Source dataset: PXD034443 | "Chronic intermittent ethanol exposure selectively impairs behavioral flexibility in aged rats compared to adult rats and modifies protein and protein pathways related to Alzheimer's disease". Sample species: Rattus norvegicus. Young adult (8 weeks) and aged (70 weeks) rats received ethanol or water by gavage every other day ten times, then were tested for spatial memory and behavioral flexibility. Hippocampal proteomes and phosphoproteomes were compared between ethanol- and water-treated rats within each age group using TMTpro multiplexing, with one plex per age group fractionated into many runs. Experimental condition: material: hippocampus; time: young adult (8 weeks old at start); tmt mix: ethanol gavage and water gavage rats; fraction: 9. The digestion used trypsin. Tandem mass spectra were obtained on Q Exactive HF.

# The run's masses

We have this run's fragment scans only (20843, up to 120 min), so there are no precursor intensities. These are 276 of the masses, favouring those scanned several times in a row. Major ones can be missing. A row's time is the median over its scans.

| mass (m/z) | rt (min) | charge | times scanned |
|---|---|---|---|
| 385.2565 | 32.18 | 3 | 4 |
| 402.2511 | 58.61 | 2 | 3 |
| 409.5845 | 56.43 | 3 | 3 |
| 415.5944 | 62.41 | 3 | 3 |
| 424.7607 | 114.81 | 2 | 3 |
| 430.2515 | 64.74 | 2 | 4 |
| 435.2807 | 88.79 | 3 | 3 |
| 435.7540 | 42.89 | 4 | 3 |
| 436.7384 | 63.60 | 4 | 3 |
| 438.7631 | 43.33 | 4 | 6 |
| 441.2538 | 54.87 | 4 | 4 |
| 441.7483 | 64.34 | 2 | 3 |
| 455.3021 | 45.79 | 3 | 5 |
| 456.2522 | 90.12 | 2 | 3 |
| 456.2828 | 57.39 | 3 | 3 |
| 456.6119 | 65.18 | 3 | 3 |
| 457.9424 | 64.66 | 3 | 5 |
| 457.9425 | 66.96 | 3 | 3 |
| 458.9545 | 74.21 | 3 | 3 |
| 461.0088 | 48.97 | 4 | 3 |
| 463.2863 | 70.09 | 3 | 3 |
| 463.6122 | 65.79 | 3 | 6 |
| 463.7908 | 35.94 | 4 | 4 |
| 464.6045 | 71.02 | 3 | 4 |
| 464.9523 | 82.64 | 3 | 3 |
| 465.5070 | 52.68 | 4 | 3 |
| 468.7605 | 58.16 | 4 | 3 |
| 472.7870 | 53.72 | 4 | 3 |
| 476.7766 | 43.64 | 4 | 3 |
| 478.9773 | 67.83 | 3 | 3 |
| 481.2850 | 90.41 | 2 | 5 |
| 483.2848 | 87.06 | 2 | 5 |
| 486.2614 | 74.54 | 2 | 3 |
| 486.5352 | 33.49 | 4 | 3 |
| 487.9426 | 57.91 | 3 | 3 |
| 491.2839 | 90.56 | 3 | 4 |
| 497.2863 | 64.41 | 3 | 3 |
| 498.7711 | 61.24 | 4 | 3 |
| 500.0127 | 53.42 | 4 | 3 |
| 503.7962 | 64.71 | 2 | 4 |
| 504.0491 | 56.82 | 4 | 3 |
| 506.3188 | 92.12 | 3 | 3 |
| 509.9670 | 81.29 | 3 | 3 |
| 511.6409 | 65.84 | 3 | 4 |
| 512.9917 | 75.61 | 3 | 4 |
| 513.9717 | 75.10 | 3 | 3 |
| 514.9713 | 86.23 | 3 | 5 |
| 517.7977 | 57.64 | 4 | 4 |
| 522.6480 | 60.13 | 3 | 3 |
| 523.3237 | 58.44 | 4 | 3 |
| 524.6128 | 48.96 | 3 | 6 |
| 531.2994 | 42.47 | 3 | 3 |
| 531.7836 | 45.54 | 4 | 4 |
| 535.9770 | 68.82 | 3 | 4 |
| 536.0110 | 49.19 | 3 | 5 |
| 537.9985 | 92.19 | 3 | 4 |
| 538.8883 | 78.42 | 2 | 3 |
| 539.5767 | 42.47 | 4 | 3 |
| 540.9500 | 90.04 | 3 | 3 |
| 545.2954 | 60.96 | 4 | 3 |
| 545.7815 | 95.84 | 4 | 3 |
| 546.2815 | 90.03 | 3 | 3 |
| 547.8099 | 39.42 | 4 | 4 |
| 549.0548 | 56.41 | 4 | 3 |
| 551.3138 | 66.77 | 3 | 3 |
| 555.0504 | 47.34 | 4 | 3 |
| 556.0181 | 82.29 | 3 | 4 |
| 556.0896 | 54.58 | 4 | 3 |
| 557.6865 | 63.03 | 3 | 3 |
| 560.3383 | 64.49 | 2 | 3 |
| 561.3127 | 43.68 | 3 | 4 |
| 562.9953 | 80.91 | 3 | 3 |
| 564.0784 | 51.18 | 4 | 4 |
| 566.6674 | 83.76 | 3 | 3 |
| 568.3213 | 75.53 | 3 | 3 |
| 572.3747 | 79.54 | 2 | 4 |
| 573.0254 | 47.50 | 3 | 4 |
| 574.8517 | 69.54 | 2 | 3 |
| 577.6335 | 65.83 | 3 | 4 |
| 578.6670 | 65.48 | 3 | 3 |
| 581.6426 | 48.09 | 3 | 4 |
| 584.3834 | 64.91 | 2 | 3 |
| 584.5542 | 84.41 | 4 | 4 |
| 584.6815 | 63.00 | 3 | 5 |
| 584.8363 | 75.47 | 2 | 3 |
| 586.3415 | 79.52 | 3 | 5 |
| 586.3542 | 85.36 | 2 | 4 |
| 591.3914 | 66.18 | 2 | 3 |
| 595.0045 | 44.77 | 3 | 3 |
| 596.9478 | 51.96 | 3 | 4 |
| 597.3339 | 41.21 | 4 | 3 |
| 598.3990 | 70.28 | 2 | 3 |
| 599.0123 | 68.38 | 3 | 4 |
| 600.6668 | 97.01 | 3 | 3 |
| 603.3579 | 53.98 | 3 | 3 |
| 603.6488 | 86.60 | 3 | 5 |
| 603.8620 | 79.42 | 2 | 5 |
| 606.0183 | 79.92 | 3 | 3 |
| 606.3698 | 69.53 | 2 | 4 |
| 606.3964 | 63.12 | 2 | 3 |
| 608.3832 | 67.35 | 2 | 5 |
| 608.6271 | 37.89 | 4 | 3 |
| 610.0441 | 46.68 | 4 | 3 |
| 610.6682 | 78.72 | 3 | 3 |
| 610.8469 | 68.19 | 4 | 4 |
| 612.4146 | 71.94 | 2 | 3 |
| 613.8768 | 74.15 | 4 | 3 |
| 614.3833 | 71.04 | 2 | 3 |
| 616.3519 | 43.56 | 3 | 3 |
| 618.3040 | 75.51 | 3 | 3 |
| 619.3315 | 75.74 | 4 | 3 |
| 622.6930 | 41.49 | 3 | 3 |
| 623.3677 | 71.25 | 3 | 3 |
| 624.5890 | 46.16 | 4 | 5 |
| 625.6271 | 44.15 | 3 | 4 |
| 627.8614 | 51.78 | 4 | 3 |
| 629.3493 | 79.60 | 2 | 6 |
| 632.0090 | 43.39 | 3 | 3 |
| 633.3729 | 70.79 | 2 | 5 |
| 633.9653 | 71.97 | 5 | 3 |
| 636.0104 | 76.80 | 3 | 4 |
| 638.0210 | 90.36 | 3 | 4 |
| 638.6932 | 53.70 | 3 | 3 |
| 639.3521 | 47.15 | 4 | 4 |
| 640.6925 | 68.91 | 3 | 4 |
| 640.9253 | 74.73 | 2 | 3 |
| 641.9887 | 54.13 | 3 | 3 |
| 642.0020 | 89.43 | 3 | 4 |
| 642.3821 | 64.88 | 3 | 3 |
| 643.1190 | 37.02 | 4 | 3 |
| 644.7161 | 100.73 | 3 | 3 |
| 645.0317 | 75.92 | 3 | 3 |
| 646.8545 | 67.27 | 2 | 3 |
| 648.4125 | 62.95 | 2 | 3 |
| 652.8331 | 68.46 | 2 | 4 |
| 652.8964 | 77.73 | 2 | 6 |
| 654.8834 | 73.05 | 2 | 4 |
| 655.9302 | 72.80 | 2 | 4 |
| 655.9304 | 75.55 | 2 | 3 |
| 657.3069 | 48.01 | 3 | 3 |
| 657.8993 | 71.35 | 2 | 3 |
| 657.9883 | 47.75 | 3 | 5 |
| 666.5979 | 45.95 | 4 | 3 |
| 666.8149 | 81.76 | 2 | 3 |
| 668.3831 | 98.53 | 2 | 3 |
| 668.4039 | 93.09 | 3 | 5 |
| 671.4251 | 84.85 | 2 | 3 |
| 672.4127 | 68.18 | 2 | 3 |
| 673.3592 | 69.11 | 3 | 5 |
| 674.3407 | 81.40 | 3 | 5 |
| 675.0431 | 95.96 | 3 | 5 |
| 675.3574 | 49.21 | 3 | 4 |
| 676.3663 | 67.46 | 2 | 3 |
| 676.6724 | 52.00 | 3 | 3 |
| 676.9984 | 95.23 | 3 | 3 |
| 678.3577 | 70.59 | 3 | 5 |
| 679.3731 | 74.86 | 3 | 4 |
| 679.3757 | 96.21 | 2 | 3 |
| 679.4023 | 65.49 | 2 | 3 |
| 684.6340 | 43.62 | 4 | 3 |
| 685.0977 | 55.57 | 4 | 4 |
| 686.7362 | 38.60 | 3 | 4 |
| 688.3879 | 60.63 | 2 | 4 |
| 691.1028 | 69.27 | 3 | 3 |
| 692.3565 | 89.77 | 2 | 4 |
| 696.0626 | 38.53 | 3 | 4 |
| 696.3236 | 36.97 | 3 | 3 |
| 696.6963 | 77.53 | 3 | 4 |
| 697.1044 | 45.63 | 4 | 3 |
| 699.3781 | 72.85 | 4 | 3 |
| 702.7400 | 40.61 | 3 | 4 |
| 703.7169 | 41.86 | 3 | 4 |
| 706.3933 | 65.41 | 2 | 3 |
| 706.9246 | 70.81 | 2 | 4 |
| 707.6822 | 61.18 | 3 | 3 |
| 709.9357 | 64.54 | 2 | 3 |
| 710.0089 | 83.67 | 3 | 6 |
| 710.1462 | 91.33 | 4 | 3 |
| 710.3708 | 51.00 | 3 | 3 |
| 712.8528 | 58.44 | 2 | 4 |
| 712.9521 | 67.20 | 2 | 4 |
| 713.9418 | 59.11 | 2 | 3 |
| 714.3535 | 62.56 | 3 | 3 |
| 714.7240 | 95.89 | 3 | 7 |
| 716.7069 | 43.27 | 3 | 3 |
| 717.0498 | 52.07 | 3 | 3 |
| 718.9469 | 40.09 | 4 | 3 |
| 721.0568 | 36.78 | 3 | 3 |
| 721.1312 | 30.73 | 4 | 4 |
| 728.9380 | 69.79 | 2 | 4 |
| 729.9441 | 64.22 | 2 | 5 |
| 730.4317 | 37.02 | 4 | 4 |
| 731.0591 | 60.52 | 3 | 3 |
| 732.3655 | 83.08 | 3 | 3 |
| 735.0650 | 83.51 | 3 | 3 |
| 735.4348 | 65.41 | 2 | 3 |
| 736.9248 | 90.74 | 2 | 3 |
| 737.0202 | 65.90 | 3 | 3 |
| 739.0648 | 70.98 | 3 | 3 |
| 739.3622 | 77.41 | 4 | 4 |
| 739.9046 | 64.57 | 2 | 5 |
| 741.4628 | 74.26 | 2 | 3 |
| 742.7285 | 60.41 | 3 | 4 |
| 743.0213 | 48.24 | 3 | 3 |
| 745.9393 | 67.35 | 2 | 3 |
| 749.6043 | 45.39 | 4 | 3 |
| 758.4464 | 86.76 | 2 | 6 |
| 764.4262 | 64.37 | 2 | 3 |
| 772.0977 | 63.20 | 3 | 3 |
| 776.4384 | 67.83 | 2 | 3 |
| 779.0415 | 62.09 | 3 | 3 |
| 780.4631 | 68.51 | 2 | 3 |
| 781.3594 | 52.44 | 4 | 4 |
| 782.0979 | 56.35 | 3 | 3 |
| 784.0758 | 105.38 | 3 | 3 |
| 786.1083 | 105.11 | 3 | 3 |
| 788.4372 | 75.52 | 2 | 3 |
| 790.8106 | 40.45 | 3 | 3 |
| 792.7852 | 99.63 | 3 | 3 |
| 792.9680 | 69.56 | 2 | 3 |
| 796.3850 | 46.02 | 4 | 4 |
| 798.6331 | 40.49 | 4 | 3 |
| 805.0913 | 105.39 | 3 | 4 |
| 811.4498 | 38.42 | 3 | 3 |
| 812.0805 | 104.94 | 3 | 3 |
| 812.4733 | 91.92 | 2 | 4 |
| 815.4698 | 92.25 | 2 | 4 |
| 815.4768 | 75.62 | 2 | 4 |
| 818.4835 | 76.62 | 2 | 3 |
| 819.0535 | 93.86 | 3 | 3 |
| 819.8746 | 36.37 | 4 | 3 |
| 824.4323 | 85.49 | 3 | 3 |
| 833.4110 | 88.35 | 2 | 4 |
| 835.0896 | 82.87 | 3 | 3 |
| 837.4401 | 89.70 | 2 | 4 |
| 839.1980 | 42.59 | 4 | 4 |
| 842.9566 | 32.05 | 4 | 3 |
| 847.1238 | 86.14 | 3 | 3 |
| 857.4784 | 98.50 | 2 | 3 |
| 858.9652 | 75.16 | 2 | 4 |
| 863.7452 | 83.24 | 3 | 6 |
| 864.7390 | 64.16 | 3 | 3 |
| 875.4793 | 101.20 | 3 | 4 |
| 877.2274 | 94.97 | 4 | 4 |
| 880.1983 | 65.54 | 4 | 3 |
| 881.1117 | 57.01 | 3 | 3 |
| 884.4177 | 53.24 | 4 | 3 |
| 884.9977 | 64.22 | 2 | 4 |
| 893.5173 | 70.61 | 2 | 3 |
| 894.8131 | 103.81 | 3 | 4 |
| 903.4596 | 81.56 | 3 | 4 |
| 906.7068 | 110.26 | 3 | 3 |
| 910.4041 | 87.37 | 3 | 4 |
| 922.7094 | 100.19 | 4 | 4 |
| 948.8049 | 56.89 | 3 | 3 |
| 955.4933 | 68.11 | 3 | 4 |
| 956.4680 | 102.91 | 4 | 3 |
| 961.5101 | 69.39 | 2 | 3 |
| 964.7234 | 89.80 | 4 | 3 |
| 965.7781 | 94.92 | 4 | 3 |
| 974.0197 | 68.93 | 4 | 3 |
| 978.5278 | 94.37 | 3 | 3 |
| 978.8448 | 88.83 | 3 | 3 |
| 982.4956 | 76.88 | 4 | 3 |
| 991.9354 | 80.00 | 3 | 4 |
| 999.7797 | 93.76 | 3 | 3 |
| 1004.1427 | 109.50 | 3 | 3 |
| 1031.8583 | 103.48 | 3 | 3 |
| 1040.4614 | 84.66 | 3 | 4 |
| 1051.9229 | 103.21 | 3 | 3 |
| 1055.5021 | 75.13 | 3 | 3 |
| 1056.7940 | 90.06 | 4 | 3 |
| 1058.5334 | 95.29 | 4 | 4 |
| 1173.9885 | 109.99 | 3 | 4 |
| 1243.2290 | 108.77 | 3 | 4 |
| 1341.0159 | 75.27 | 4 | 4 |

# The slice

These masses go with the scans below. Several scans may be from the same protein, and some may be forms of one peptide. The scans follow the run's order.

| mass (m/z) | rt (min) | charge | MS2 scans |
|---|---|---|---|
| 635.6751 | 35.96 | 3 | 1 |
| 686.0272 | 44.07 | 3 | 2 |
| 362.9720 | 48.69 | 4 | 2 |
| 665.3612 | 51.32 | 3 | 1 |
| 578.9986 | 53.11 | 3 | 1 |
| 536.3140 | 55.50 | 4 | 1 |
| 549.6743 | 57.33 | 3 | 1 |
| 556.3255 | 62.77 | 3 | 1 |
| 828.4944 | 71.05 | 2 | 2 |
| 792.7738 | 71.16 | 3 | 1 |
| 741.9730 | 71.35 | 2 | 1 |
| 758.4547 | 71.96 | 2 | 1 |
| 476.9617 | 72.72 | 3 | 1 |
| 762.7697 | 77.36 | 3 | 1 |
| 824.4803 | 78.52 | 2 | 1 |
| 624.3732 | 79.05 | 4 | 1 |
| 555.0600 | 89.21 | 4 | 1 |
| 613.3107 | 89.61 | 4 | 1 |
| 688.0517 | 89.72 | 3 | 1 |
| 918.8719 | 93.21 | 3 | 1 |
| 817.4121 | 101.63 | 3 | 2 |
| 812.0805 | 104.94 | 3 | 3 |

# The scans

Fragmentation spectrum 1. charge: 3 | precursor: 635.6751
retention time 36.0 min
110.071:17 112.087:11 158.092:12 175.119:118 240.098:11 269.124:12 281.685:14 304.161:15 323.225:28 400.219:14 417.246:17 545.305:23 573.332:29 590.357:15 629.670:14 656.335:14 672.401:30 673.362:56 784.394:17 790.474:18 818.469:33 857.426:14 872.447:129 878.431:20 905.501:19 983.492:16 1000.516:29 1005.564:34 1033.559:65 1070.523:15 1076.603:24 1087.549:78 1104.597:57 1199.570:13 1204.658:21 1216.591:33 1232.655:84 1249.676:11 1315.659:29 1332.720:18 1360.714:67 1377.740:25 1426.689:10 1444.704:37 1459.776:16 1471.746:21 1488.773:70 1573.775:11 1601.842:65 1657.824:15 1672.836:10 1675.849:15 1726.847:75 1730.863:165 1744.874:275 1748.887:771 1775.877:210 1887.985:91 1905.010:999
Match: (+304.21)-REVESQAQQQLER
Conf.: near certain
Protein: Voltage-dependent L-type calcium channel subunit beta-3 (Cacnb3, P54287)
Matched peaks: 112.087 immonium R-NH3; 158.092 y1-NH3; 175.119 y1; 304.161 y2; 400.219 y3-NH3; 417.246 y3; 545.305 y4; 573.332 b2-NH3; 590.357 b2; 629.670 prec-H2O+++; 656.335 y5-NH3; 672.401 b3-NH3; 673.362 y5; 784.394 y6-NH3; 790.474 a4; 818.469 b4; 905.501 b5; 983.492 y8-NH3; 1000.516 y8; 1005.564 a6; 1033.559 b6; 1070.523 y9-NH3; 1076.603 a7; 1087.549 y9; 1104.597 b7; 1199.570 y10-NH3; 1204.658 a8; 1216.591 y10; 1232.655 b8; 1315.659 y11; 1332.720 a9; 1360.714 b9; 1426.689 y12-H2O; 1444.704 y12; 1471.746 b10-NH3; 1488.773 b10; 1905.010 prec

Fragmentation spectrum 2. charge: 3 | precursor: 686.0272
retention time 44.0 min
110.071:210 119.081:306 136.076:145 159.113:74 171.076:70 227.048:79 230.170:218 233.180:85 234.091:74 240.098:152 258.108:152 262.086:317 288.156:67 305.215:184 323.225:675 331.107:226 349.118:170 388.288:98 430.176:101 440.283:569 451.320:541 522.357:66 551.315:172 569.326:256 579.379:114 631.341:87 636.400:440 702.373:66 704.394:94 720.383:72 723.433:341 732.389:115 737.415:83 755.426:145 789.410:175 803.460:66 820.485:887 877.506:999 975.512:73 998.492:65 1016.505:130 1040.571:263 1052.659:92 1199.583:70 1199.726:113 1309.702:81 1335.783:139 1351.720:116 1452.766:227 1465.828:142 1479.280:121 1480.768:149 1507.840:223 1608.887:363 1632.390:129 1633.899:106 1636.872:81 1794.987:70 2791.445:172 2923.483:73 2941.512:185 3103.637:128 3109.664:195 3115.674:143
Match: not identified

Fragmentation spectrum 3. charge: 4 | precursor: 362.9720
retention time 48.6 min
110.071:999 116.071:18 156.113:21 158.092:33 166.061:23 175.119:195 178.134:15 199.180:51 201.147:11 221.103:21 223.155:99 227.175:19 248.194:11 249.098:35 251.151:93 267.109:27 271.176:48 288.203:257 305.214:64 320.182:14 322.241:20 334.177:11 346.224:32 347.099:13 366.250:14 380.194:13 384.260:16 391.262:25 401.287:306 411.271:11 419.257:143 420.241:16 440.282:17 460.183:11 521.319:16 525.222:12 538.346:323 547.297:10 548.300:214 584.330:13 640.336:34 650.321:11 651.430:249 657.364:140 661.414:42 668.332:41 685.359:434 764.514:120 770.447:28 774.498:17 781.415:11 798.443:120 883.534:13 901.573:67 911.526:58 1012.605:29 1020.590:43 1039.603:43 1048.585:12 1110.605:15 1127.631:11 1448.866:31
Match: (+304.21)-NEHILHLLR
Conf.: near certain
Protein: Ankyrin repeat domain 29 (Ankrd29, A0A8I6A693)
Matched peaks: 110.071 immonium H; 158.092 y1-NH3; 175.119 y1; 199.180 int IL-CO; 201.147 y3++; 223.155 int HI-CO; 227.175 int IL; 249.098 int EH-H2O; 251.151 int HI; 267.109 int EH; 271.176 y2-NH3; 288.203 y2; 305.214 whole tag; 334.177 b3-H2O++; 380.194 int EHI; 384.260 y3-NH3; 391.262 a1; 401.287 y3; 419.257 b1; 521.319 y4-NH3; 538.346 y4; 548.300 b2; 651.430 y5; 657.364 a3; 668.332 b3-NH3; 685.359 b3; 764.514 y6; 770.447 a4; 781.415 b4-NH3; 798.443 b4; 883.534 a5; 901.573 y7; 911.526 b5; 1012.605 y8-H2O; 1020.590 a6; 1048.585 b6; 1448.866 prec

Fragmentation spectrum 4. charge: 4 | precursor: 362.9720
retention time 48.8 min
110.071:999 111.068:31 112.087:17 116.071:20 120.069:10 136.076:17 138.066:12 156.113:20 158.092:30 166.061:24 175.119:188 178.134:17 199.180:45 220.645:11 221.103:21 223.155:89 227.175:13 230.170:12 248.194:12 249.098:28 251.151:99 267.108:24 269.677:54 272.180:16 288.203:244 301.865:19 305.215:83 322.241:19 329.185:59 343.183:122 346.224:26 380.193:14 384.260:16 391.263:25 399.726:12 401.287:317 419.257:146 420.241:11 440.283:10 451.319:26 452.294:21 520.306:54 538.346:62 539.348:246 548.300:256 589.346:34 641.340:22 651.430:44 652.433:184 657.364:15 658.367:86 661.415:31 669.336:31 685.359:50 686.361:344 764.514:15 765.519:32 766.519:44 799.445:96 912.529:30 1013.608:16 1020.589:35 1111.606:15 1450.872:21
Same precursor as scan 3 and at about the same time. The peaks in common include that scan's b2, b3, y1, y2, y3, y4, y5 and y6.
Match: (+304.21)-NEHILHLLR
Conf.: near certain
Protein: Ankyrin repeat domain 29 (Ankrd29, A0A8I6A693)
Matched peaks: 110.071 immonium H; 112.087 immonium R-NH3; 158.092 y1-NH3; 175.119 y1; 199.180 int IL-CO; 223.155 int HI-CO; 227.175 int IL; 249.098 int EH-H2O; 251.151 int HI; 267.108 int EH; 269.677 y4++; 288.203 y2; 305.215 whole tag; 343.183 b3++; 380.193 int EHI; 384.260 y3-NH3; 391.263 a1; 399.726 b4++; 401.287 y3; 419.257 b1; 520.306 a2; 538.346 y4; 548.300 b2; 651.430 y5; 657.364 a3; 685.359 b3; 764.514 y6

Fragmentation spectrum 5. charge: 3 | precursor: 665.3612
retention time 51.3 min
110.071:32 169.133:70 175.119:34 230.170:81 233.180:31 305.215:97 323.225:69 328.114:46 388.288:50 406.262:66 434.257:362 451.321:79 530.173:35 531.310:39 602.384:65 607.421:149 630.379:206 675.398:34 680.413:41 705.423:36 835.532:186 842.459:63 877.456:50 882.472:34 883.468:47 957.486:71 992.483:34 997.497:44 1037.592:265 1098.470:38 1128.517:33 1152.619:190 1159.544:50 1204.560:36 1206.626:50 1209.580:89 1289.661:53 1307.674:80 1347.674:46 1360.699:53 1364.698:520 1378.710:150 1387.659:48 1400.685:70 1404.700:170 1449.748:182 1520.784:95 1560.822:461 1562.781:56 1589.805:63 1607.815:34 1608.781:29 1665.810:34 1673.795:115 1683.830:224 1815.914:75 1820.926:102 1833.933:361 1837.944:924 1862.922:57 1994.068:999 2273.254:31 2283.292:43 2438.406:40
Match: (+304.21)-EPVPDDSDLDRK(+304.21)
Conf.: near certain
Protein: Cytoplasmic dynein 1 intermediate chain 1 (Dync1i1, Q63100)
Matched peaks: 305.215 whole tag; 328.114 int PDD; 406.262 a1; 434.257 b1; 451.321 y1; 530.173 int PDDSD; 531.310 b2; 602.384 a3; 607.421 y2; 630.379 b3; 705.423 y3-NH3; 835.532 y4; 842.459 b5; 957.486 b6; 1037.592 y6; 1152.619 y7; 1159.544 b8; 1347.674 y9-NH3; 1364.698 y9; 1387.659 b10; 1560.822 y11; 1994.068 prec

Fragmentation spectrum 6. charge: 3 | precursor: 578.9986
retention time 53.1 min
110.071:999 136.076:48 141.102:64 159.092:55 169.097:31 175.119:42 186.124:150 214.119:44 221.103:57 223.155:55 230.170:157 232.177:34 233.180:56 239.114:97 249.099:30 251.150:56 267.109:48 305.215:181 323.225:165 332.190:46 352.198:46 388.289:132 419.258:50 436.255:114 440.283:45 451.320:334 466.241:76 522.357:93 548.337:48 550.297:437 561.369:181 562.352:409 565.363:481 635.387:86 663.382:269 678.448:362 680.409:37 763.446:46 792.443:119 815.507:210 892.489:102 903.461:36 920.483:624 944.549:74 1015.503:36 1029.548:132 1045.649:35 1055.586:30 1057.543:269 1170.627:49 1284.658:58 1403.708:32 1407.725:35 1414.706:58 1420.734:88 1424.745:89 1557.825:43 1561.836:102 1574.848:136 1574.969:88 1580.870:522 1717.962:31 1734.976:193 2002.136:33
Match: (+304.21)-MNLQEHLNK(+304.21)
Conf.: near certain
Protein: Fructose-2,6-bisphosphatase TIGAR (Tigar, A0A0G2K8S8)
Matched peaks: 110.071 immonium H; 223.155 int HL-CO; 239.114 int EH-CO; 249.099 int EH-H2O; 251.150 int HL; 267.109 int EH; 305.215 whole tag; 436.255 b1; 451.320 y1; 548.337 y2-NH3; 550.297 b2; 565.363 y2; 635.387 a3; 663.382 b3; 678.448 y3; 815.507 y4; 892.489 a5; 903.461 b5-NH3; 920.483 b5; 944.549 y5; 1029.548 a6; 1055.586 y6-NH3; 1057.543 b6; 1170.627 b7; 1734.976 prec

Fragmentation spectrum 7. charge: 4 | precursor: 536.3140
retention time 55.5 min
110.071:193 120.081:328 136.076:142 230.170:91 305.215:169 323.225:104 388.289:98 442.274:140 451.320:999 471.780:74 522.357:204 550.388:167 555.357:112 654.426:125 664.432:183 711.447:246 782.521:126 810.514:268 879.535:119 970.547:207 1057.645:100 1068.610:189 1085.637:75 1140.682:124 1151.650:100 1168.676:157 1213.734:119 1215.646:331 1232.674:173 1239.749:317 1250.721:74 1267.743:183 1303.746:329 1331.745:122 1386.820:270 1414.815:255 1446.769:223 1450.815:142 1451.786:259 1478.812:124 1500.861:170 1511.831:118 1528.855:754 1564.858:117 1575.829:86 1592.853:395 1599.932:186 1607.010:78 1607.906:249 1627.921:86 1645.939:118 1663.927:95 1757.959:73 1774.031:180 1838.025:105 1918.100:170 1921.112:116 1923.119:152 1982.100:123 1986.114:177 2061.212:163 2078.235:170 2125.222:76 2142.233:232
Match: (+304.21)-REERPLM(+15.99)VFNVK(+304.21)
Conf.: near certain
Protein: Family with sequence similarity 171, member A2 (Fam171a2, D3ZT47)
Matched peaks: 120.081 immonium F; 305.215 whole tag; 451.320 y1; 550.388 y2; 664.432 y3; 1057.645 a6; 1068.610 b6-NH3; 1085.637 b6; 1168.676 b7-CH4SO; 1215.646 b7-NH3; 1232.674 b7; 1250.721 y8-NH3; 1267.743 y8; 1303.746 a8; 1331.745 b8; 1414.815 b9-CH4SO; 1450.815 a9; 1478.812 b9; 1528.855 b10-CH4SO; 1564.858 a10; 1575.829 b10-NH3; 1592.853 b10; 1627.921 b11-CH4SO; 1663.927 y11-H2O; 2142.233 prec

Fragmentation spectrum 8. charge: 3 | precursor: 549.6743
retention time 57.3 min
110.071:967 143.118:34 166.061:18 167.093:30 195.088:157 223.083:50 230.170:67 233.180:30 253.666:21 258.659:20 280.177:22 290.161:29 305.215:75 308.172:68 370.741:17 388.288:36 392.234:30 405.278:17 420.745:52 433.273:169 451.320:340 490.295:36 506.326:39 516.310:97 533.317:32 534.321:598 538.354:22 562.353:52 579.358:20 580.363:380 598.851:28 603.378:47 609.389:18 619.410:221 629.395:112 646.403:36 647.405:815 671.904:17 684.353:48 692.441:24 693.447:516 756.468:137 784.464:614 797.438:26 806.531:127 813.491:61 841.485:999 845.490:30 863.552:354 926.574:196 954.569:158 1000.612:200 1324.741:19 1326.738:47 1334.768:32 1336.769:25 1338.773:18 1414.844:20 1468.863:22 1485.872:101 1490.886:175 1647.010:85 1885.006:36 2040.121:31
Match: (+304.21)-QTIHGILEK(+304.21)
Conf.: near certain
Protein: Fructose-2,6-bisphosphatase TIGAR (Tigar, A0A0G2K8S8)
Matched peaks: 110.071 immonium H; 167.093 int HG-CO; 195.088 int HG; 305.215 whole tag; 308.172 int IHG; 405.278 a1; 433.273 b1; 451.320 y1; 506.326 a2; 516.310 b2-H2O; 534.321 b2; 562.353 y2-H2O; 580.363 y2; 598.851 b8++; 619.410 a3; 629.395 b3-H2O; 647.405 b3; 693.447 y3; 756.468 a4; 784.464 b4; 806.531 y4; 813.491 a5; 841.485 b5; 863.552 y5; 926.574 a6; 954.569 b6; 1000.612 y6; 1647.010 prec

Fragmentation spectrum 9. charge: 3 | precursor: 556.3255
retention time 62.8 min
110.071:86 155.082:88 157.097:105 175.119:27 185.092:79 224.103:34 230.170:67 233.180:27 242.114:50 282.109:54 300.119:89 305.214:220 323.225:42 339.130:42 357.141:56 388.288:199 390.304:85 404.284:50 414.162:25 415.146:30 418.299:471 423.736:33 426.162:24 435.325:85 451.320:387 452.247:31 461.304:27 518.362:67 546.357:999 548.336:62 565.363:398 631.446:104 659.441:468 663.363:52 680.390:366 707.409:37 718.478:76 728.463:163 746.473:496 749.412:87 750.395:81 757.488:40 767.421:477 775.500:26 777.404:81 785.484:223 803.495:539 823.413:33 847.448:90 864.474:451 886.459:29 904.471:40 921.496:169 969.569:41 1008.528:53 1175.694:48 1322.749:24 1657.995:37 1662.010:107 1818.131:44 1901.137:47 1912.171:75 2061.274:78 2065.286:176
Match: (+304.21)-LQLSGPSDNK(+304.21)
Conf.: near certain
Protein: Family with sequence similarity 171, member A2 (Fam171a2, D3ZT47)
Matched peaks: 155.082 int GP; 157.097 int PS-CO; 185.092 int PS; 224.103 int SGP-H2O; 242.114 int SGP; 282.109 int PSD-H2O; 300.119 int PSD; 305.214 whole tag; 357.141 int GPSD; 390.304 a1; 414.162 int PSDN; 418.299 b1; 423.736 y5-H2O++; 451.320 y1; 452.247 y6-H2O++; 518.362 a2; 546.357 b2; 548.336 y2-NH3; 565.363 y2; 631.446 a3; 659.441 b3; 663.363 y3-NH3; 680.390 y3; 718.478 a4; 728.463 b4-H2O; 746.473 b4; 749.412 y4-H2O; 750.395 y4-NH3; 767.421 y4; 775.500 a5; 785.484 b5-H2O; 803.495 b5; 847.448 y5-NH3; 864.474 y5; 904.471 y6-NH3; 921.496 y6; 969.569 b7-H2O; 1008.528 y7

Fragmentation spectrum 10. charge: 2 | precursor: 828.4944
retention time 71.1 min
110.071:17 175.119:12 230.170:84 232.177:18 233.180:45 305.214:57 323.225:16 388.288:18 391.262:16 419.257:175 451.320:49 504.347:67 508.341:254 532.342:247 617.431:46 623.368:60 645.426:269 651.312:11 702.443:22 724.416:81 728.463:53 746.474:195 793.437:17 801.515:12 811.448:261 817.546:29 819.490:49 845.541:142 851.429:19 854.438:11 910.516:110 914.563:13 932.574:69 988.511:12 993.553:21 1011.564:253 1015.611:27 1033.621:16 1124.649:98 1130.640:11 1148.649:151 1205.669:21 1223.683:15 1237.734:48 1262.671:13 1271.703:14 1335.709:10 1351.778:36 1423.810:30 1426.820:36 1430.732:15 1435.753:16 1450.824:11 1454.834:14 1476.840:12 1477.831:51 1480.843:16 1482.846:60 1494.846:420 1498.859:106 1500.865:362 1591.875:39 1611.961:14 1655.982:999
Match: (+304.21)-NLITVSTDGK(+304.21)
Conf.: near certain
Protein: Cytoplasmic dynein 1 intermediate chain 1 (Dync1i1, Q63100)
Matched peaks: 305.214 whole tag; 391.262 a1; 419.257 b1; 451.320 y1; 504.347 a2; 508.341 y2; 532.342 b2; 617.431 a3; 623.368 y3; 645.426 b3; 724.416 y4; 728.463 b4-H2O; 746.474 b4; 793.437 y5-H2O; 811.448 y5; 817.546 a5; 819.490 prec-H2O++; 845.541 b5; 910.516 y6; 914.563 b6-H2O; 932.574 b6; 993.553 y7-H2O; 1011.564 y7; 1015.611 b7-H2O; 1033.621 b7; 1124.649 y8; 1130.640 b8-H2O; 1148.649 b8; 1205.669 b9; 1237.734 y9; 1655.982 prec

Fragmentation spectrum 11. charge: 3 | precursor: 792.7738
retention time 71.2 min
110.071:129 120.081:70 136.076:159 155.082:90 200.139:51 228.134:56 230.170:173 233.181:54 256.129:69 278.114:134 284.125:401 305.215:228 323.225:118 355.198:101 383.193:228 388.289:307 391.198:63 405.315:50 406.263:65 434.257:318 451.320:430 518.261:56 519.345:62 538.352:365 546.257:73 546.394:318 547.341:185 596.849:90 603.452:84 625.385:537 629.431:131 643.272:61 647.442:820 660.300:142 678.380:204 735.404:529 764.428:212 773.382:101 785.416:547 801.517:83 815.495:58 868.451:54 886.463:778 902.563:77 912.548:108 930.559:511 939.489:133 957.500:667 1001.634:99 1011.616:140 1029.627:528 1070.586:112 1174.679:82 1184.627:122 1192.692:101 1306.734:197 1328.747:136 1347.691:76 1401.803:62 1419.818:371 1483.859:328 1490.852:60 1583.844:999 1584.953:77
Match: K(+304.21)LTPGEVYNLATC(+57.02)SSK(+304.21)
Conf.: very likely
Close rivals: (+304.21)-KLTPGEVYNLATC(+57.02)SSK(+304.21) (long shot)
Protein: Neuronal pentraxin-1 (Nptx1, P47971)
Matched peaks, assuming the first: 136.076 immonium Y; 155.082 int PG; 200.139 int NL-CO; 228.134 int NL; 256.129 int TPG; 278.114 int YN; 284.125 int PGE; 305.215 whole tag; 383.193 int PGEV; 391.198 int YNL; 405.315 a1; 451.320 y1; 538.352 y2; 546.257 int PGEVY; 546.394 b2; 596.849 b8++; 625.385 y3; 629.431 b3-H2O; 647.442 b3; 660.300 int PGEVYN; 785.416 y4; 801.517 b5; 868.451 y5-H2O; 886.463 y5; 902.563 a6; 912.548 b6-H2O; 930.559 b6; 939.489 y6-H2O; 957.500 y6; 1001.634 a7; 1011.616 b7-H2O; 1029.627 b7; 1070.586 y7; 1174.679 b8-H2O; 1184.627 y8; 1192.692 b8; 1306.734 b9; 1347.691 y9; 1401.803 b10-H2O; 1419.818 b10; 1490.852 b11

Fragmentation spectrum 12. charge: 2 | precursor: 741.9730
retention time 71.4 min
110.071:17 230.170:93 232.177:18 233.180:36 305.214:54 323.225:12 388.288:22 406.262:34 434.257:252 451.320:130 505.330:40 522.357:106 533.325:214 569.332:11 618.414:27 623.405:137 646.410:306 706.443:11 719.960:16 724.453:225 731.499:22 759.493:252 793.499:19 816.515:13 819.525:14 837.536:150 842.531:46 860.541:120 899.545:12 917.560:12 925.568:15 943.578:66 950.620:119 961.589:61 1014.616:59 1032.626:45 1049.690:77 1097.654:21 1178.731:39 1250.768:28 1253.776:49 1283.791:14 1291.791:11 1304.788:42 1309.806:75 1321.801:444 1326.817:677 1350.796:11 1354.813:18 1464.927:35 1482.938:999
Match: (+304.21)-EVLLTTAK(+304.21)
Conf.: near certain
Protein: Diacylglycerol kinase zeta (Dgkz, O08560)
Matched peaks: 305.214 whole tag; 406.262 a1; 434.257 b1; 451.320 y1; 505.330 a2; 522.357 y2; 533.325 b2; 618.414 a3; 623.405 y3; 646.410 b3; 706.443 y4-H2O; 724.453 y4; 731.499 a4; 759.493 b4; 819.525 y5-H2O; 837.536 y5; 842.531 b5-H2O; 860.541 b5; 943.578 b6-H2O; 950.620 y6; 961.589 b6; 1014.616 b7-H2O; 1032.626 b7; 1049.690 y7; 1482.938 prec

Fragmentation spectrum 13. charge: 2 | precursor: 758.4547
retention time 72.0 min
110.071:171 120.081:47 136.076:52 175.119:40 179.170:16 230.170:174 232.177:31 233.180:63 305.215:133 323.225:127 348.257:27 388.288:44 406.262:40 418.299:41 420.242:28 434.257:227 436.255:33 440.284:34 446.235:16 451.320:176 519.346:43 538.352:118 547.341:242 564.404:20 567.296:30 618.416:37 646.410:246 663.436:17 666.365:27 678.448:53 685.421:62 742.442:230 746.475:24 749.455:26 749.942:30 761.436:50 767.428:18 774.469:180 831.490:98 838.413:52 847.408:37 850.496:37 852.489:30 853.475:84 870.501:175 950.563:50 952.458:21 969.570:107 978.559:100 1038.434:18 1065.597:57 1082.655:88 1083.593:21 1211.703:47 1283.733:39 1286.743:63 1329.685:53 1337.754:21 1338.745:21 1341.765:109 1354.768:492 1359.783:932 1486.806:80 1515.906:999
Match: (+304.21)-ELVQGFSK(+304.21)
Conf.: near certain
Protein: Activator of HSP90 ATPase homolog 2 (Ahsa2, A0A8I6ACS3)
Matched peaks: 120.081 immonium F; 305.215 whole tag; 406.262 a1; 434.257 b1; 451.320 y1; 519.346 a2; 538.352 y2; 547.341 b2; 618.416 a3; 646.410 b3; 685.421 y3; 742.442 y4; 746.475 a4; 749.455 prec-H2O++; 749.942 prec-NH3++; 774.469 b4; 831.490 b5; 852.489 y5-H2O; 853.475 y5-NH3; 870.501 y5; 950.563 a6; 969.570 y6; 978.559 b6; 1065.597 b7; 1082.655 y7; 1515.906 prec

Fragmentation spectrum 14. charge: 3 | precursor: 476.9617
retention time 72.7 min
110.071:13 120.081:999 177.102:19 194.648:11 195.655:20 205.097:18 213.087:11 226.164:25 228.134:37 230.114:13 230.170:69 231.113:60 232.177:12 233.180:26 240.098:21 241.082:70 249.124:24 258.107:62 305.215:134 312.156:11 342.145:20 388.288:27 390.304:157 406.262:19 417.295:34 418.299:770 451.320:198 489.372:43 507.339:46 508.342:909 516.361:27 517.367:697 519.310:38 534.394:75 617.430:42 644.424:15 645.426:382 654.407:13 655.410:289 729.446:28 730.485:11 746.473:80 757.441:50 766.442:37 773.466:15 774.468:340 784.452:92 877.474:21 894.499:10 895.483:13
Match: (+304.21)-IVQEFGK(+304.21)
Conf.: near certain
Protein: STAM-binding protein (Stambp, Q8R424)
Matched peaks: 120.081 immonium F; 177.102 int FG-CO; 205.097 int FG; 226.164 y1++; 228.134 int VQ; 230.114 int QE-CO; 240.098 int QE-H2O; 258.107 int QE; 305.215 whole tag; 390.304 a1; 418.299 b1; 451.320 y1; 489.372 a2; 508.342 y2; 517.367 b2; 617.430 a3; 645.426 b3; 655.410 y3; 746.473 a4; 757.441 b4-NH3; 766.442 y4-H2O; 774.468 b4; 784.452 y4; 894.499 y5-H2O; 895.483 y5-NH3

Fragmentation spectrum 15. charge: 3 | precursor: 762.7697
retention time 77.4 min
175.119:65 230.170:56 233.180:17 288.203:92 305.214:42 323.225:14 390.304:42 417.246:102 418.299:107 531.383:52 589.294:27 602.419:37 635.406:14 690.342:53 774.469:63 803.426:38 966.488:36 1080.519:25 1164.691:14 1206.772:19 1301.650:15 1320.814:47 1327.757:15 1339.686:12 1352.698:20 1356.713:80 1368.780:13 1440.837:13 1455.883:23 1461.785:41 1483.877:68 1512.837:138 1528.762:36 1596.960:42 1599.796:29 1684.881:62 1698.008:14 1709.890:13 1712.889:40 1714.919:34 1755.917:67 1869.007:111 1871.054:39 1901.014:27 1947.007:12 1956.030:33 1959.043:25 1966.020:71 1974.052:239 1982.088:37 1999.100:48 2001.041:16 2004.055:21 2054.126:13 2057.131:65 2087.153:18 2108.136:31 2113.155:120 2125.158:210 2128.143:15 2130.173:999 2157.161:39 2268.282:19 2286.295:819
Match: (+304.21)-ILAGDK(+304.21)NYITGDELR
Conf.: near certain
Protein: Alpha-actinin-1 (Actn1, Q9Z1P2)
Matched peaks: 175.119 y1; 288.203 y2; 305.214 whole tag; 390.304 a1; 417.246 y3; 418.299 b1; 531.383 b2; 589.294 y5; 602.419 b3; 690.342 y6; 774.469 b5; 803.426 y7; 966.488 y8; 1206.772 b6; 1320.814 b7; 1455.883 a8; 1483.877 b8; 1512.837 y10; 1596.960 b9; 1684.881 y12; 1698.008 b10; 1755.917 y13; 1869.007 y14; 1982.088 b13-NH3; 1999.100 b13; 2286.295 prec

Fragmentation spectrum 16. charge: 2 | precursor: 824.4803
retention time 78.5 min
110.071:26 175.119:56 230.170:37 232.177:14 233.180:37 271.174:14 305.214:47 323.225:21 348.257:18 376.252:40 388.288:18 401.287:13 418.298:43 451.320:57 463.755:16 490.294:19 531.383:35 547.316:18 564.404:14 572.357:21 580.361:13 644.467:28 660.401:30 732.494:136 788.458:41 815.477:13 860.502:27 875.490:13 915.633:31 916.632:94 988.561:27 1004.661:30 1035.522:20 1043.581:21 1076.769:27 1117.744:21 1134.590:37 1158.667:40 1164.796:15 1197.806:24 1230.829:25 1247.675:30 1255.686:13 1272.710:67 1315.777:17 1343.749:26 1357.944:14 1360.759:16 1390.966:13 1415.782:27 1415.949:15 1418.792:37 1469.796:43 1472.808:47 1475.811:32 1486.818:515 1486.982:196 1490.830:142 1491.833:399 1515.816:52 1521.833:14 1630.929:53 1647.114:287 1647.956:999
Match: (+304.21)-ANGLQSC(+57.02)VIIIR
Conf.: very likely
Protein: Zinc finger RNA-binding protein (Zfr, Q562A2)
Matched peaks: 175.119 y1; 271.174 y2-NH3; 305.214 whole tag; 348.257 a1; 376.252 b1; 401.287 y3; 490.294 b2; 547.316 b3; 660.401 b4; 788.458 b5; 815.477 prec-H2O++; 860.502 y7; 875.490 b6; 988.561 y8; 1035.522 b7; 1134.590 b8; 1158.667 y10; 1247.675 b9; 1255.686 y11-NH3; 1272.710 y11; 1360.759 b10; 1647.956 prec

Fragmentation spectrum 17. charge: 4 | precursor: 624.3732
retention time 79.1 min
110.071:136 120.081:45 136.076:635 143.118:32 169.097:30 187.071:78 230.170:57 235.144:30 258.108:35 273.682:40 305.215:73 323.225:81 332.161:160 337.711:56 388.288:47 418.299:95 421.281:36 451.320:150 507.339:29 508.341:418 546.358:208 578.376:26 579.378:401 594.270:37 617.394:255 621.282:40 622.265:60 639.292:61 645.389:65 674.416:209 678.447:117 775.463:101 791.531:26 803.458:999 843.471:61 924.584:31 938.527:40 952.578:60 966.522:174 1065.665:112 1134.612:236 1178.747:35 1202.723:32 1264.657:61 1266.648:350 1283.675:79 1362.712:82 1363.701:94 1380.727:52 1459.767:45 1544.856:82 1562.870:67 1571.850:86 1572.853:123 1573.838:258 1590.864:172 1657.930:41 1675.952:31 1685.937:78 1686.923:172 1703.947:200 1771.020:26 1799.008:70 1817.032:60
Match: QMELHPDK(+304.21)PPILLVAGK(+304.21)
Conf.: near certain
Protein: Unconventional myosin-VI (RGD1560646_predicted, A6I1N7)
Matched peaks: 110.071 immonium H; 305.215 whole tag; 421.281 int PPIL; 451.320 y1; 508.341 y2; 579.378 y3; 621.282 b5-H2O; 622.265 b5-NH3; 639.292 b5; 645.389 int PDK(+304.21); 678.447 y4; 791.531 y5; 843.471 b12-H2O++; 952.578 int PDK(+304.21)PPI; 1266.648 b8-NH3; 1283.675 b8; 1362.712 b9-H2O; 1363.701 b9-NH3; 1380.727 b9; 1459.767 b10-H2O; 1562.870 a11; 1572.853 b11-H2O; 1573.838 b11-NH3; 1590.864 b11; 1675.952 a12; 1685.937 b12-H2O; 1686.923 b12-NH3; 1703.947 b12; 1799.008 b13-H2O; 1817.032 b13

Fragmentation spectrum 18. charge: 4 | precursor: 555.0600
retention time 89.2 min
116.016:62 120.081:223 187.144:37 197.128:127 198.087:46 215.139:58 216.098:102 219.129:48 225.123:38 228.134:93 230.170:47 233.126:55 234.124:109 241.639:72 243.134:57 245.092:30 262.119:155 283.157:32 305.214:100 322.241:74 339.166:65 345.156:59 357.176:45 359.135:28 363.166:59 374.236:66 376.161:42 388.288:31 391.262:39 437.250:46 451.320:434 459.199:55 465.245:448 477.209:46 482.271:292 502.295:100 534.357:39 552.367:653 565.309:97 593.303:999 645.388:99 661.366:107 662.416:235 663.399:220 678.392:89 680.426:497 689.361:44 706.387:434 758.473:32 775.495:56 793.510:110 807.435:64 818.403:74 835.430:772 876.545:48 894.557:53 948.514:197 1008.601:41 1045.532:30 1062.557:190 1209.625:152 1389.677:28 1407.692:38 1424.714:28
Match: (+304.21)-C(+57.02)QLEINFNTLQTK(+304.21)
Conf.: near certain
Protein: Alpha-actinin-1 (Actn1, Q9Z1P2) (or a close relative)
Matched peaks: 120.081 immonium F; 187.144 int TL-CO; 197.128 int TL-H2O; 198.087 int NT-H2O; 215.139 int TL; 216.098 int NT; 225.123 int LE-H2O; 228.134 int IN; 234.124 int NF-CO; 243.134 int LE; 262.119 int NF; 305.214 whole tag; 339.166 int EIN-H2O; 345.156 int FNT-H2O; 357.176 int EIN; 363.166 int FNT; 376.161 int NFN; 437.250 a1; 451.320 y1; 465.245 b1; 477.209 int NFNT; 534.357 y2-H2O; 552.367 y2; 565.309 a2; 593.303 b2; 662.416 y3-H2O; 663.399 y3-NH3; 678.392 a3; 680.426 y3; 689.361 b3-NH3; 706.387 b3; 775.495 y4-H2O; 793.510 y4; 807.435 a4; 818.403 b4-NH3; 835.430 b4; 876.545 y5-H2O; 894.557 y5; 948.514 b5; 1008.601 y6; 1045.532 b6-NH3; 1062.557 b6; 1209.625 b7; 1407.692 b9-NH3; 1424.714 b9

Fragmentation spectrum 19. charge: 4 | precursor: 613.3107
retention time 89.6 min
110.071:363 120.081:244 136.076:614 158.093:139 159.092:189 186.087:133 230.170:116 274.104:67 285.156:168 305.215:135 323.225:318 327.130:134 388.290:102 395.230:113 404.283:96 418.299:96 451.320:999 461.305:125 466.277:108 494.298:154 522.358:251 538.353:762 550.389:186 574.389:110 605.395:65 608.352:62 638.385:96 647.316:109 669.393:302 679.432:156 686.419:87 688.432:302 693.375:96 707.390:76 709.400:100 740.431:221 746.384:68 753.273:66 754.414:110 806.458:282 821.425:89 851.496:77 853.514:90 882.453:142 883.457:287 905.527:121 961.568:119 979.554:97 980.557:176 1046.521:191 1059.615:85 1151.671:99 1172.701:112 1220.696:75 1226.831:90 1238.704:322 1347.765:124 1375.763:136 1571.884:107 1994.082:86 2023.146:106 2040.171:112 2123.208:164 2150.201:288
Match: NAVSQFVSSM(+15.99)SASADVLAMSK(+304.21)
Conf.: very likely
Protein: Cytochrome b-c1 complex subunit Rieske, mitochondrial (Uqcrfs1, P20788)
Matched peaks: 120.081 immonium F; 158.093 a2; 186.087 b2; 274.104 int SAD; 285.156 b3; 305.215 whole tag; 451.320 y1; 538.353 y2; 647.316 b6; 669.393 y3; 740.431 y4; 746.384 b7; 853.514 y5

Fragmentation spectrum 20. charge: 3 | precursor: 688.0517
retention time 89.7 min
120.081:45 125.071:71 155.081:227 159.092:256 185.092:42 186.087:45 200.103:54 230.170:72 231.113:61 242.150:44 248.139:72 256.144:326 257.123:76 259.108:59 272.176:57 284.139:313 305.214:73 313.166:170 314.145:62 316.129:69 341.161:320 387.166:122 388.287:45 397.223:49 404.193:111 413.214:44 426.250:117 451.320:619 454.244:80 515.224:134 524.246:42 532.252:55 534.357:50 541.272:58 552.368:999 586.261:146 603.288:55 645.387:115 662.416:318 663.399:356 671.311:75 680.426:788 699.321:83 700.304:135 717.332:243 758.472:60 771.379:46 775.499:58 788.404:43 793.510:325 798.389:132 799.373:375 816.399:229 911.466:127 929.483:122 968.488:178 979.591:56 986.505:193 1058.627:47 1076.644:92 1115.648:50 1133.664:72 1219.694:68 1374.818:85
Match: QFGAQANVIGPWIQTK(+304.21)
Conf.: near certain
Protein: Alpha-actinin-1 (Actn1, Q9Z1P2)
Matched peaks: 120.081 immonium F; 155.081 int GP; 159.092 immonium W; 186.087 int AN; 200.103 int AQ; 242.150 int IQ; 248.139 a2; 256.144 int PW-CO; 257.123 int GAQ; 259.108 b2-NH3; 284.139 int PW; 305.214 whole tag; 314.145 int QAN; 316.129 b3-NH3; 341.161 int GPW; 387.166 b4-NH3; 397.223 int PWI; 404.193 b4; 413.214 int QANV; 451.320 y1; 454.244 int IGPW; 515.224 b5-NH3; 532.252 b5; 534.357 y2-H2O; 552.368 y2; 586.261 b6-NH3; 603.288 b6; 662.416 y3-H2O; 663.399 y3-NH3; 680.426 y3; 699.321 b7-H2O; 700.304 b7-NH3; 717.332 b7; 775.499 y4-H2O; 788.404 a8; 793.510 y4; 798.389 b8-H2O; 799.373 b8-NH3; 816.399 b8; 911.466 b9-H2O; 929.483 b9; 968.488 b10-H2O; 979.591 y5; 986.505 b10; 1058.627 y6-H2O; 1076.644 y6; 1115.648 y7-H2O; 1133.664 y7

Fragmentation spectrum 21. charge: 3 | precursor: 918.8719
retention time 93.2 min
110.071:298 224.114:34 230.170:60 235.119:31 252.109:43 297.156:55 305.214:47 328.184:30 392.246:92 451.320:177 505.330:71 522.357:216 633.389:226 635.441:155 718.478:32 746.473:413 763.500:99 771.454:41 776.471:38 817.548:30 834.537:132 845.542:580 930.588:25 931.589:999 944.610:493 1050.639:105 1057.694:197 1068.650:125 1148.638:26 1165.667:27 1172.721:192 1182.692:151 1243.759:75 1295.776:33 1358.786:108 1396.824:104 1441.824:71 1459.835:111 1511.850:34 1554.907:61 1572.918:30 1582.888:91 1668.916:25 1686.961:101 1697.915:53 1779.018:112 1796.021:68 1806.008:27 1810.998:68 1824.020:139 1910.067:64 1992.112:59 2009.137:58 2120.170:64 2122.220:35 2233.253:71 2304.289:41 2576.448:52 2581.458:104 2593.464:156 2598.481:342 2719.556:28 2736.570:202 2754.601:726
Match: (+304.21)-SLQLVVLDADTINHPAQLAK(+304.21)
Conf.: near certain
Protein: Voltage-dependent L-type calcium channel subunit beta-3 (Cacnb3, P54287)
Matched peaks: 110.071 immonium H; 224.114 int NH-CO; 235.119 int HP; 252.109 int NH; 297.156 int PAQ; 305.214 whole tag; 328.184 int VLD; 392.246 b1; 451.320 y1; 505.330 b2; 522.357 y2; 633.389 b3; 635.441 y3; 718.478 a4; 746.473 b4; 763.500 y4; 817.548 a5; 834.537 y5; 845.542 b5; 931.589 y6; 944.610 b6; 1057.694 b7; 1068.650 y7; 1165.667 y8-NH3; 1172.721 b8; 1182.692 y8; 1243.759 b9; 1295.776 y9; 1358.786 b10; 1396.824 y10; 1441.824 b11-H2O; 1459.835 b11; 1511.850 y11; 1554.907 b12-H2O; 1572.918 b12; 1582.888 y12; 1686.961 b13; 1697.915 y13; 1796.021 a14; 1806.008 b14-H2O; 1810.998 y14; 1824.020 b14; 1910.067 y15; 1992.112 b16; 2009.137 y16; 2120.170 b17; 2122.220 y17; 2233.253 b18; 2304.289 b19; 2754.601 prec

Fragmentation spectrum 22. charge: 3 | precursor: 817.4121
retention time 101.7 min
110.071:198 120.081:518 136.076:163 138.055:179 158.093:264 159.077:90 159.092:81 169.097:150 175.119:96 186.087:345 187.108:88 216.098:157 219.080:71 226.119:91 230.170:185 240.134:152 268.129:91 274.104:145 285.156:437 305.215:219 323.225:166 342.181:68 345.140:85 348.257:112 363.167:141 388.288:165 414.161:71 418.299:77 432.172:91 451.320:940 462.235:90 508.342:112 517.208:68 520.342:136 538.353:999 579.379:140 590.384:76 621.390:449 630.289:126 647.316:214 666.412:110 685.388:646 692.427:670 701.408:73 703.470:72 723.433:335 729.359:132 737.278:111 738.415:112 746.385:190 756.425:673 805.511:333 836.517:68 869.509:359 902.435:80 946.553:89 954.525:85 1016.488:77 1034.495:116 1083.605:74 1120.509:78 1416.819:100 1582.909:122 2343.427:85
The same neutral mass as scan 19, in a different charge state, but 12 min later. A modification may sit on another residue here, which would move the fragments between the two sites. Recurring here: scan 19's b2, b3, b6, b7, y1 and y2.
Match: NAVSQFVSSMSASADVLAM(+15.99)SK(+304.21)
Conf.: near certain
Protein: Cytochrome b-c1 complex subunit Rieske, mitochondrial (Uqcrfs1, P20788)
Matched peaks: 120.081 immonium F; 158.093 a2; 159.077 int SA; 169.097 int VS-H2O; 186.087 b2; 187.108 int VS; 216.098 int SQ; 219.080 int SM; 268.129 b3-NH3; 274.104 int SAD; 285.156 b3; 305.215 whole tag; 345.140 int ASAD; 363.167 int SQF; 451.320 y1; 462.235 int VSQF; 520.342 y2-H2O; 538.353 y2; 621.390 y3-CH4SO; 630.289 b6-NH3; 647.316 b6; 685.388 y3; 692.427 y4-CH4SO; 729.359 b7-NH3; 738.415 y4-H2O; 746.385 b7; 756.425 y4; 805.511 y5-CH4SO; 869.509 y5; 902.435 b9-H2O; 1083.605 y7; 1120.509 b11-H2O

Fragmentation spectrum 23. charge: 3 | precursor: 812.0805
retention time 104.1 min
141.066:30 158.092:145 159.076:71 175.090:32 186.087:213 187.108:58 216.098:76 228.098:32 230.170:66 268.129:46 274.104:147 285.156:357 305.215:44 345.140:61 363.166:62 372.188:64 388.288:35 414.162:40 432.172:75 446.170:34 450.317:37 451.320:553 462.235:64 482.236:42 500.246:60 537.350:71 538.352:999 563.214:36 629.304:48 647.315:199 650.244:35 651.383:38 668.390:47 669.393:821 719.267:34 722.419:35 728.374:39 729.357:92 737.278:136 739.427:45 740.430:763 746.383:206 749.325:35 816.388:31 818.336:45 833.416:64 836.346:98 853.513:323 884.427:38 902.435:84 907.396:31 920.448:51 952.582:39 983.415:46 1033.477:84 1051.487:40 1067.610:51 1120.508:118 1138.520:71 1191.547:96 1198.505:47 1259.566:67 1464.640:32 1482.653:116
Against scan 19, this peptide measures about 15.99 Da lighter. The peaks in common include that scan's b3, b6, b7, y1, y2, y3, y4 and y5.
Match: NAVSQFVSSMSASADVLAMSK(+304.21)
Conf.: near certain
Protein: Cytochrome b-c1 complex subunit Rieske, mitochondrial (Uqcrfs1, P20788)
Matched peaks: 141.066 int SA-H2O; 158.092 a2; 159.076 int SA; 186.087 b2; 187.108 int VS; 216.098 int SQ; 268.129 b3-NH3; 274.104 int SAD; 285.156 b3; 305.215 whole tag; 345.140 int ASAD; 363.166 int SQF; 372.188 b4; 451.320 y1; 462.235 int VSQF; 482.236 b5-H2O; 500.246 b5; 538.352 y2; 629.304 b6-H2O; 647.315 b6; 651.383 y3-H2O; 669.393 y3; 722.419 y4-H2O; 728.374 b7-H2O; 729.357 b7-NH3; 740.430 y4; 746.383 b7; 816.388 b8-NH3; 833.416 b8; 853.513 y5; 902.435 b9-H2O; 920.448 b9; 952.582 y6; 1033.477 b10-H2O; 1051.487 b10; 1067.610 y7; 1120.508 b11-H2O; 1138.520 b11; 1191.547 b12-H2O; 1464.640 b15-H2O; 1482.653 b15

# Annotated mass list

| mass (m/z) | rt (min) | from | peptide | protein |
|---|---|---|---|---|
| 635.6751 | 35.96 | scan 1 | (+304.21)-REVESQAQQQLER | Cacnb3 |
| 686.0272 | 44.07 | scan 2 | not assigned | - |
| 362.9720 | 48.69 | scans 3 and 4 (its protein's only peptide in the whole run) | (+304.21)-NEHILHLLR | Ankrd29 (rests on one peptide) |
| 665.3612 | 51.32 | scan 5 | (+304.21)-EPVPDDSDLDRK(+304.21) | Dync1i1 |
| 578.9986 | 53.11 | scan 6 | (+304.21)-MNLQEHLNK(+304.21) | Tigar |
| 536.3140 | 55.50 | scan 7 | (+304.21)-REERPLM(+15.99)VFNVK(+304.21) | Fam171a2 |
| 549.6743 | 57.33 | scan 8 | (+304.21)-QTIHGILEK(+304.21) | Tigar |
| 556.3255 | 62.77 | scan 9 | (+304.21)-LQLSGPSDNK(+304.21) | Fam171a2 |
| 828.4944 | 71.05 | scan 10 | (+304.21)-NLITVSTDGK(+304.21) | Dync1i1 |
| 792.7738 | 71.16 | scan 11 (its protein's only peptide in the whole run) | K(+304.21)LTPGEVYNLATC(+57.02)SSK(+304.21) (site uncertain) | Nptx1 (rests on one peptide) |
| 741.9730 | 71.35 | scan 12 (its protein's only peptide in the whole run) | (+304.21)-EVLLTTAK(+304.21) | Dgkz (rests on one peptide) |
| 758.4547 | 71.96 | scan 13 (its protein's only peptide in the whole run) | (+304.21)-ELVQGFSK(+304.21) | Ahsa2 (rests on one peptide) |
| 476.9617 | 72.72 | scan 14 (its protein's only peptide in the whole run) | (+304.21)-IVQEFGK(+304.21) | Stambp (rests on one peptide) |
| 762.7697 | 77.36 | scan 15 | (+304.21)-ILAGDK(+304.21)NYITGDELR | Actn1 |
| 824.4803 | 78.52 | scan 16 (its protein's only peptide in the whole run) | (+304.21)-ANGLQSC(+57.02)VIIIR | Zfr (rests on one peptide) |
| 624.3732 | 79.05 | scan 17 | QMELHPDK(+304.21)PPILLVAGK(+304.21) | Unconventional myosin-VI (A6I1N7) |
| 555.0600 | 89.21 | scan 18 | (+304.21)-C(+57.02)QLEINFNTLQTK(+304.21) | Actn1 (or a close relative) |
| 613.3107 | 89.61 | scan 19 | NAVSQFVSSM(+15.99)SASADVLAMSK(+304.21) | Uqcrfs1 |
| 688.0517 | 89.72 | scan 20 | QFGAQANVIGPWIQTK(+304.21) | Actn1 |
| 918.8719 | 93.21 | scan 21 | (+304.21)-SLQLVVLDADTINHPAQLAK(+304.21) | Cacnb3 |
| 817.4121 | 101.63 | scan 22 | NAVSQFVSSMSASADVLAM(+15.99)SK(+304.21) | Uqcrfs1 |
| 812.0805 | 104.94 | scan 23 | NAVSQFVSSMSASADVLAMSK(+304.21) | Uqcrfs1 |

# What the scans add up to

- Scans 1 and 21: 2 peptides of Voltage-dependent L-type calcium channel subunit beta-3 (Cacnb3, P54287). These scans cover residues 42-54 and 263-282 of its 484 residues.
- Scans 5 and 10: 2 peptides of Cytoplasmic dynein 1 intermediate chain 1 (Dync1i1, Q63100). These scans cover residues 44-55 and 403-412 of its 643 residues.
- Scans 6 and 8: 2 peptides of Fructose-2,6-bisphosphatase TIGAR (Tigar, A0A0G2K8S8). These scans cover residues 64-72 and 255-263 of its 268 residues.
- Scans 7 and 9: 2 peptides of Family with sequence similarity 171, member A2 (Fam171a2, D3ZT47). These scans cover residues 354-363 and 811-822 of its 822 residues.
- Scans 15, 18 and 20: 3 peptides of Alpha-actinin-1 (Actn1, Q9Z1P2). These scans cover residues 332-344, 634-649 and 835-849 of its 892 residues. 1 of the peptides could also come from a close relative.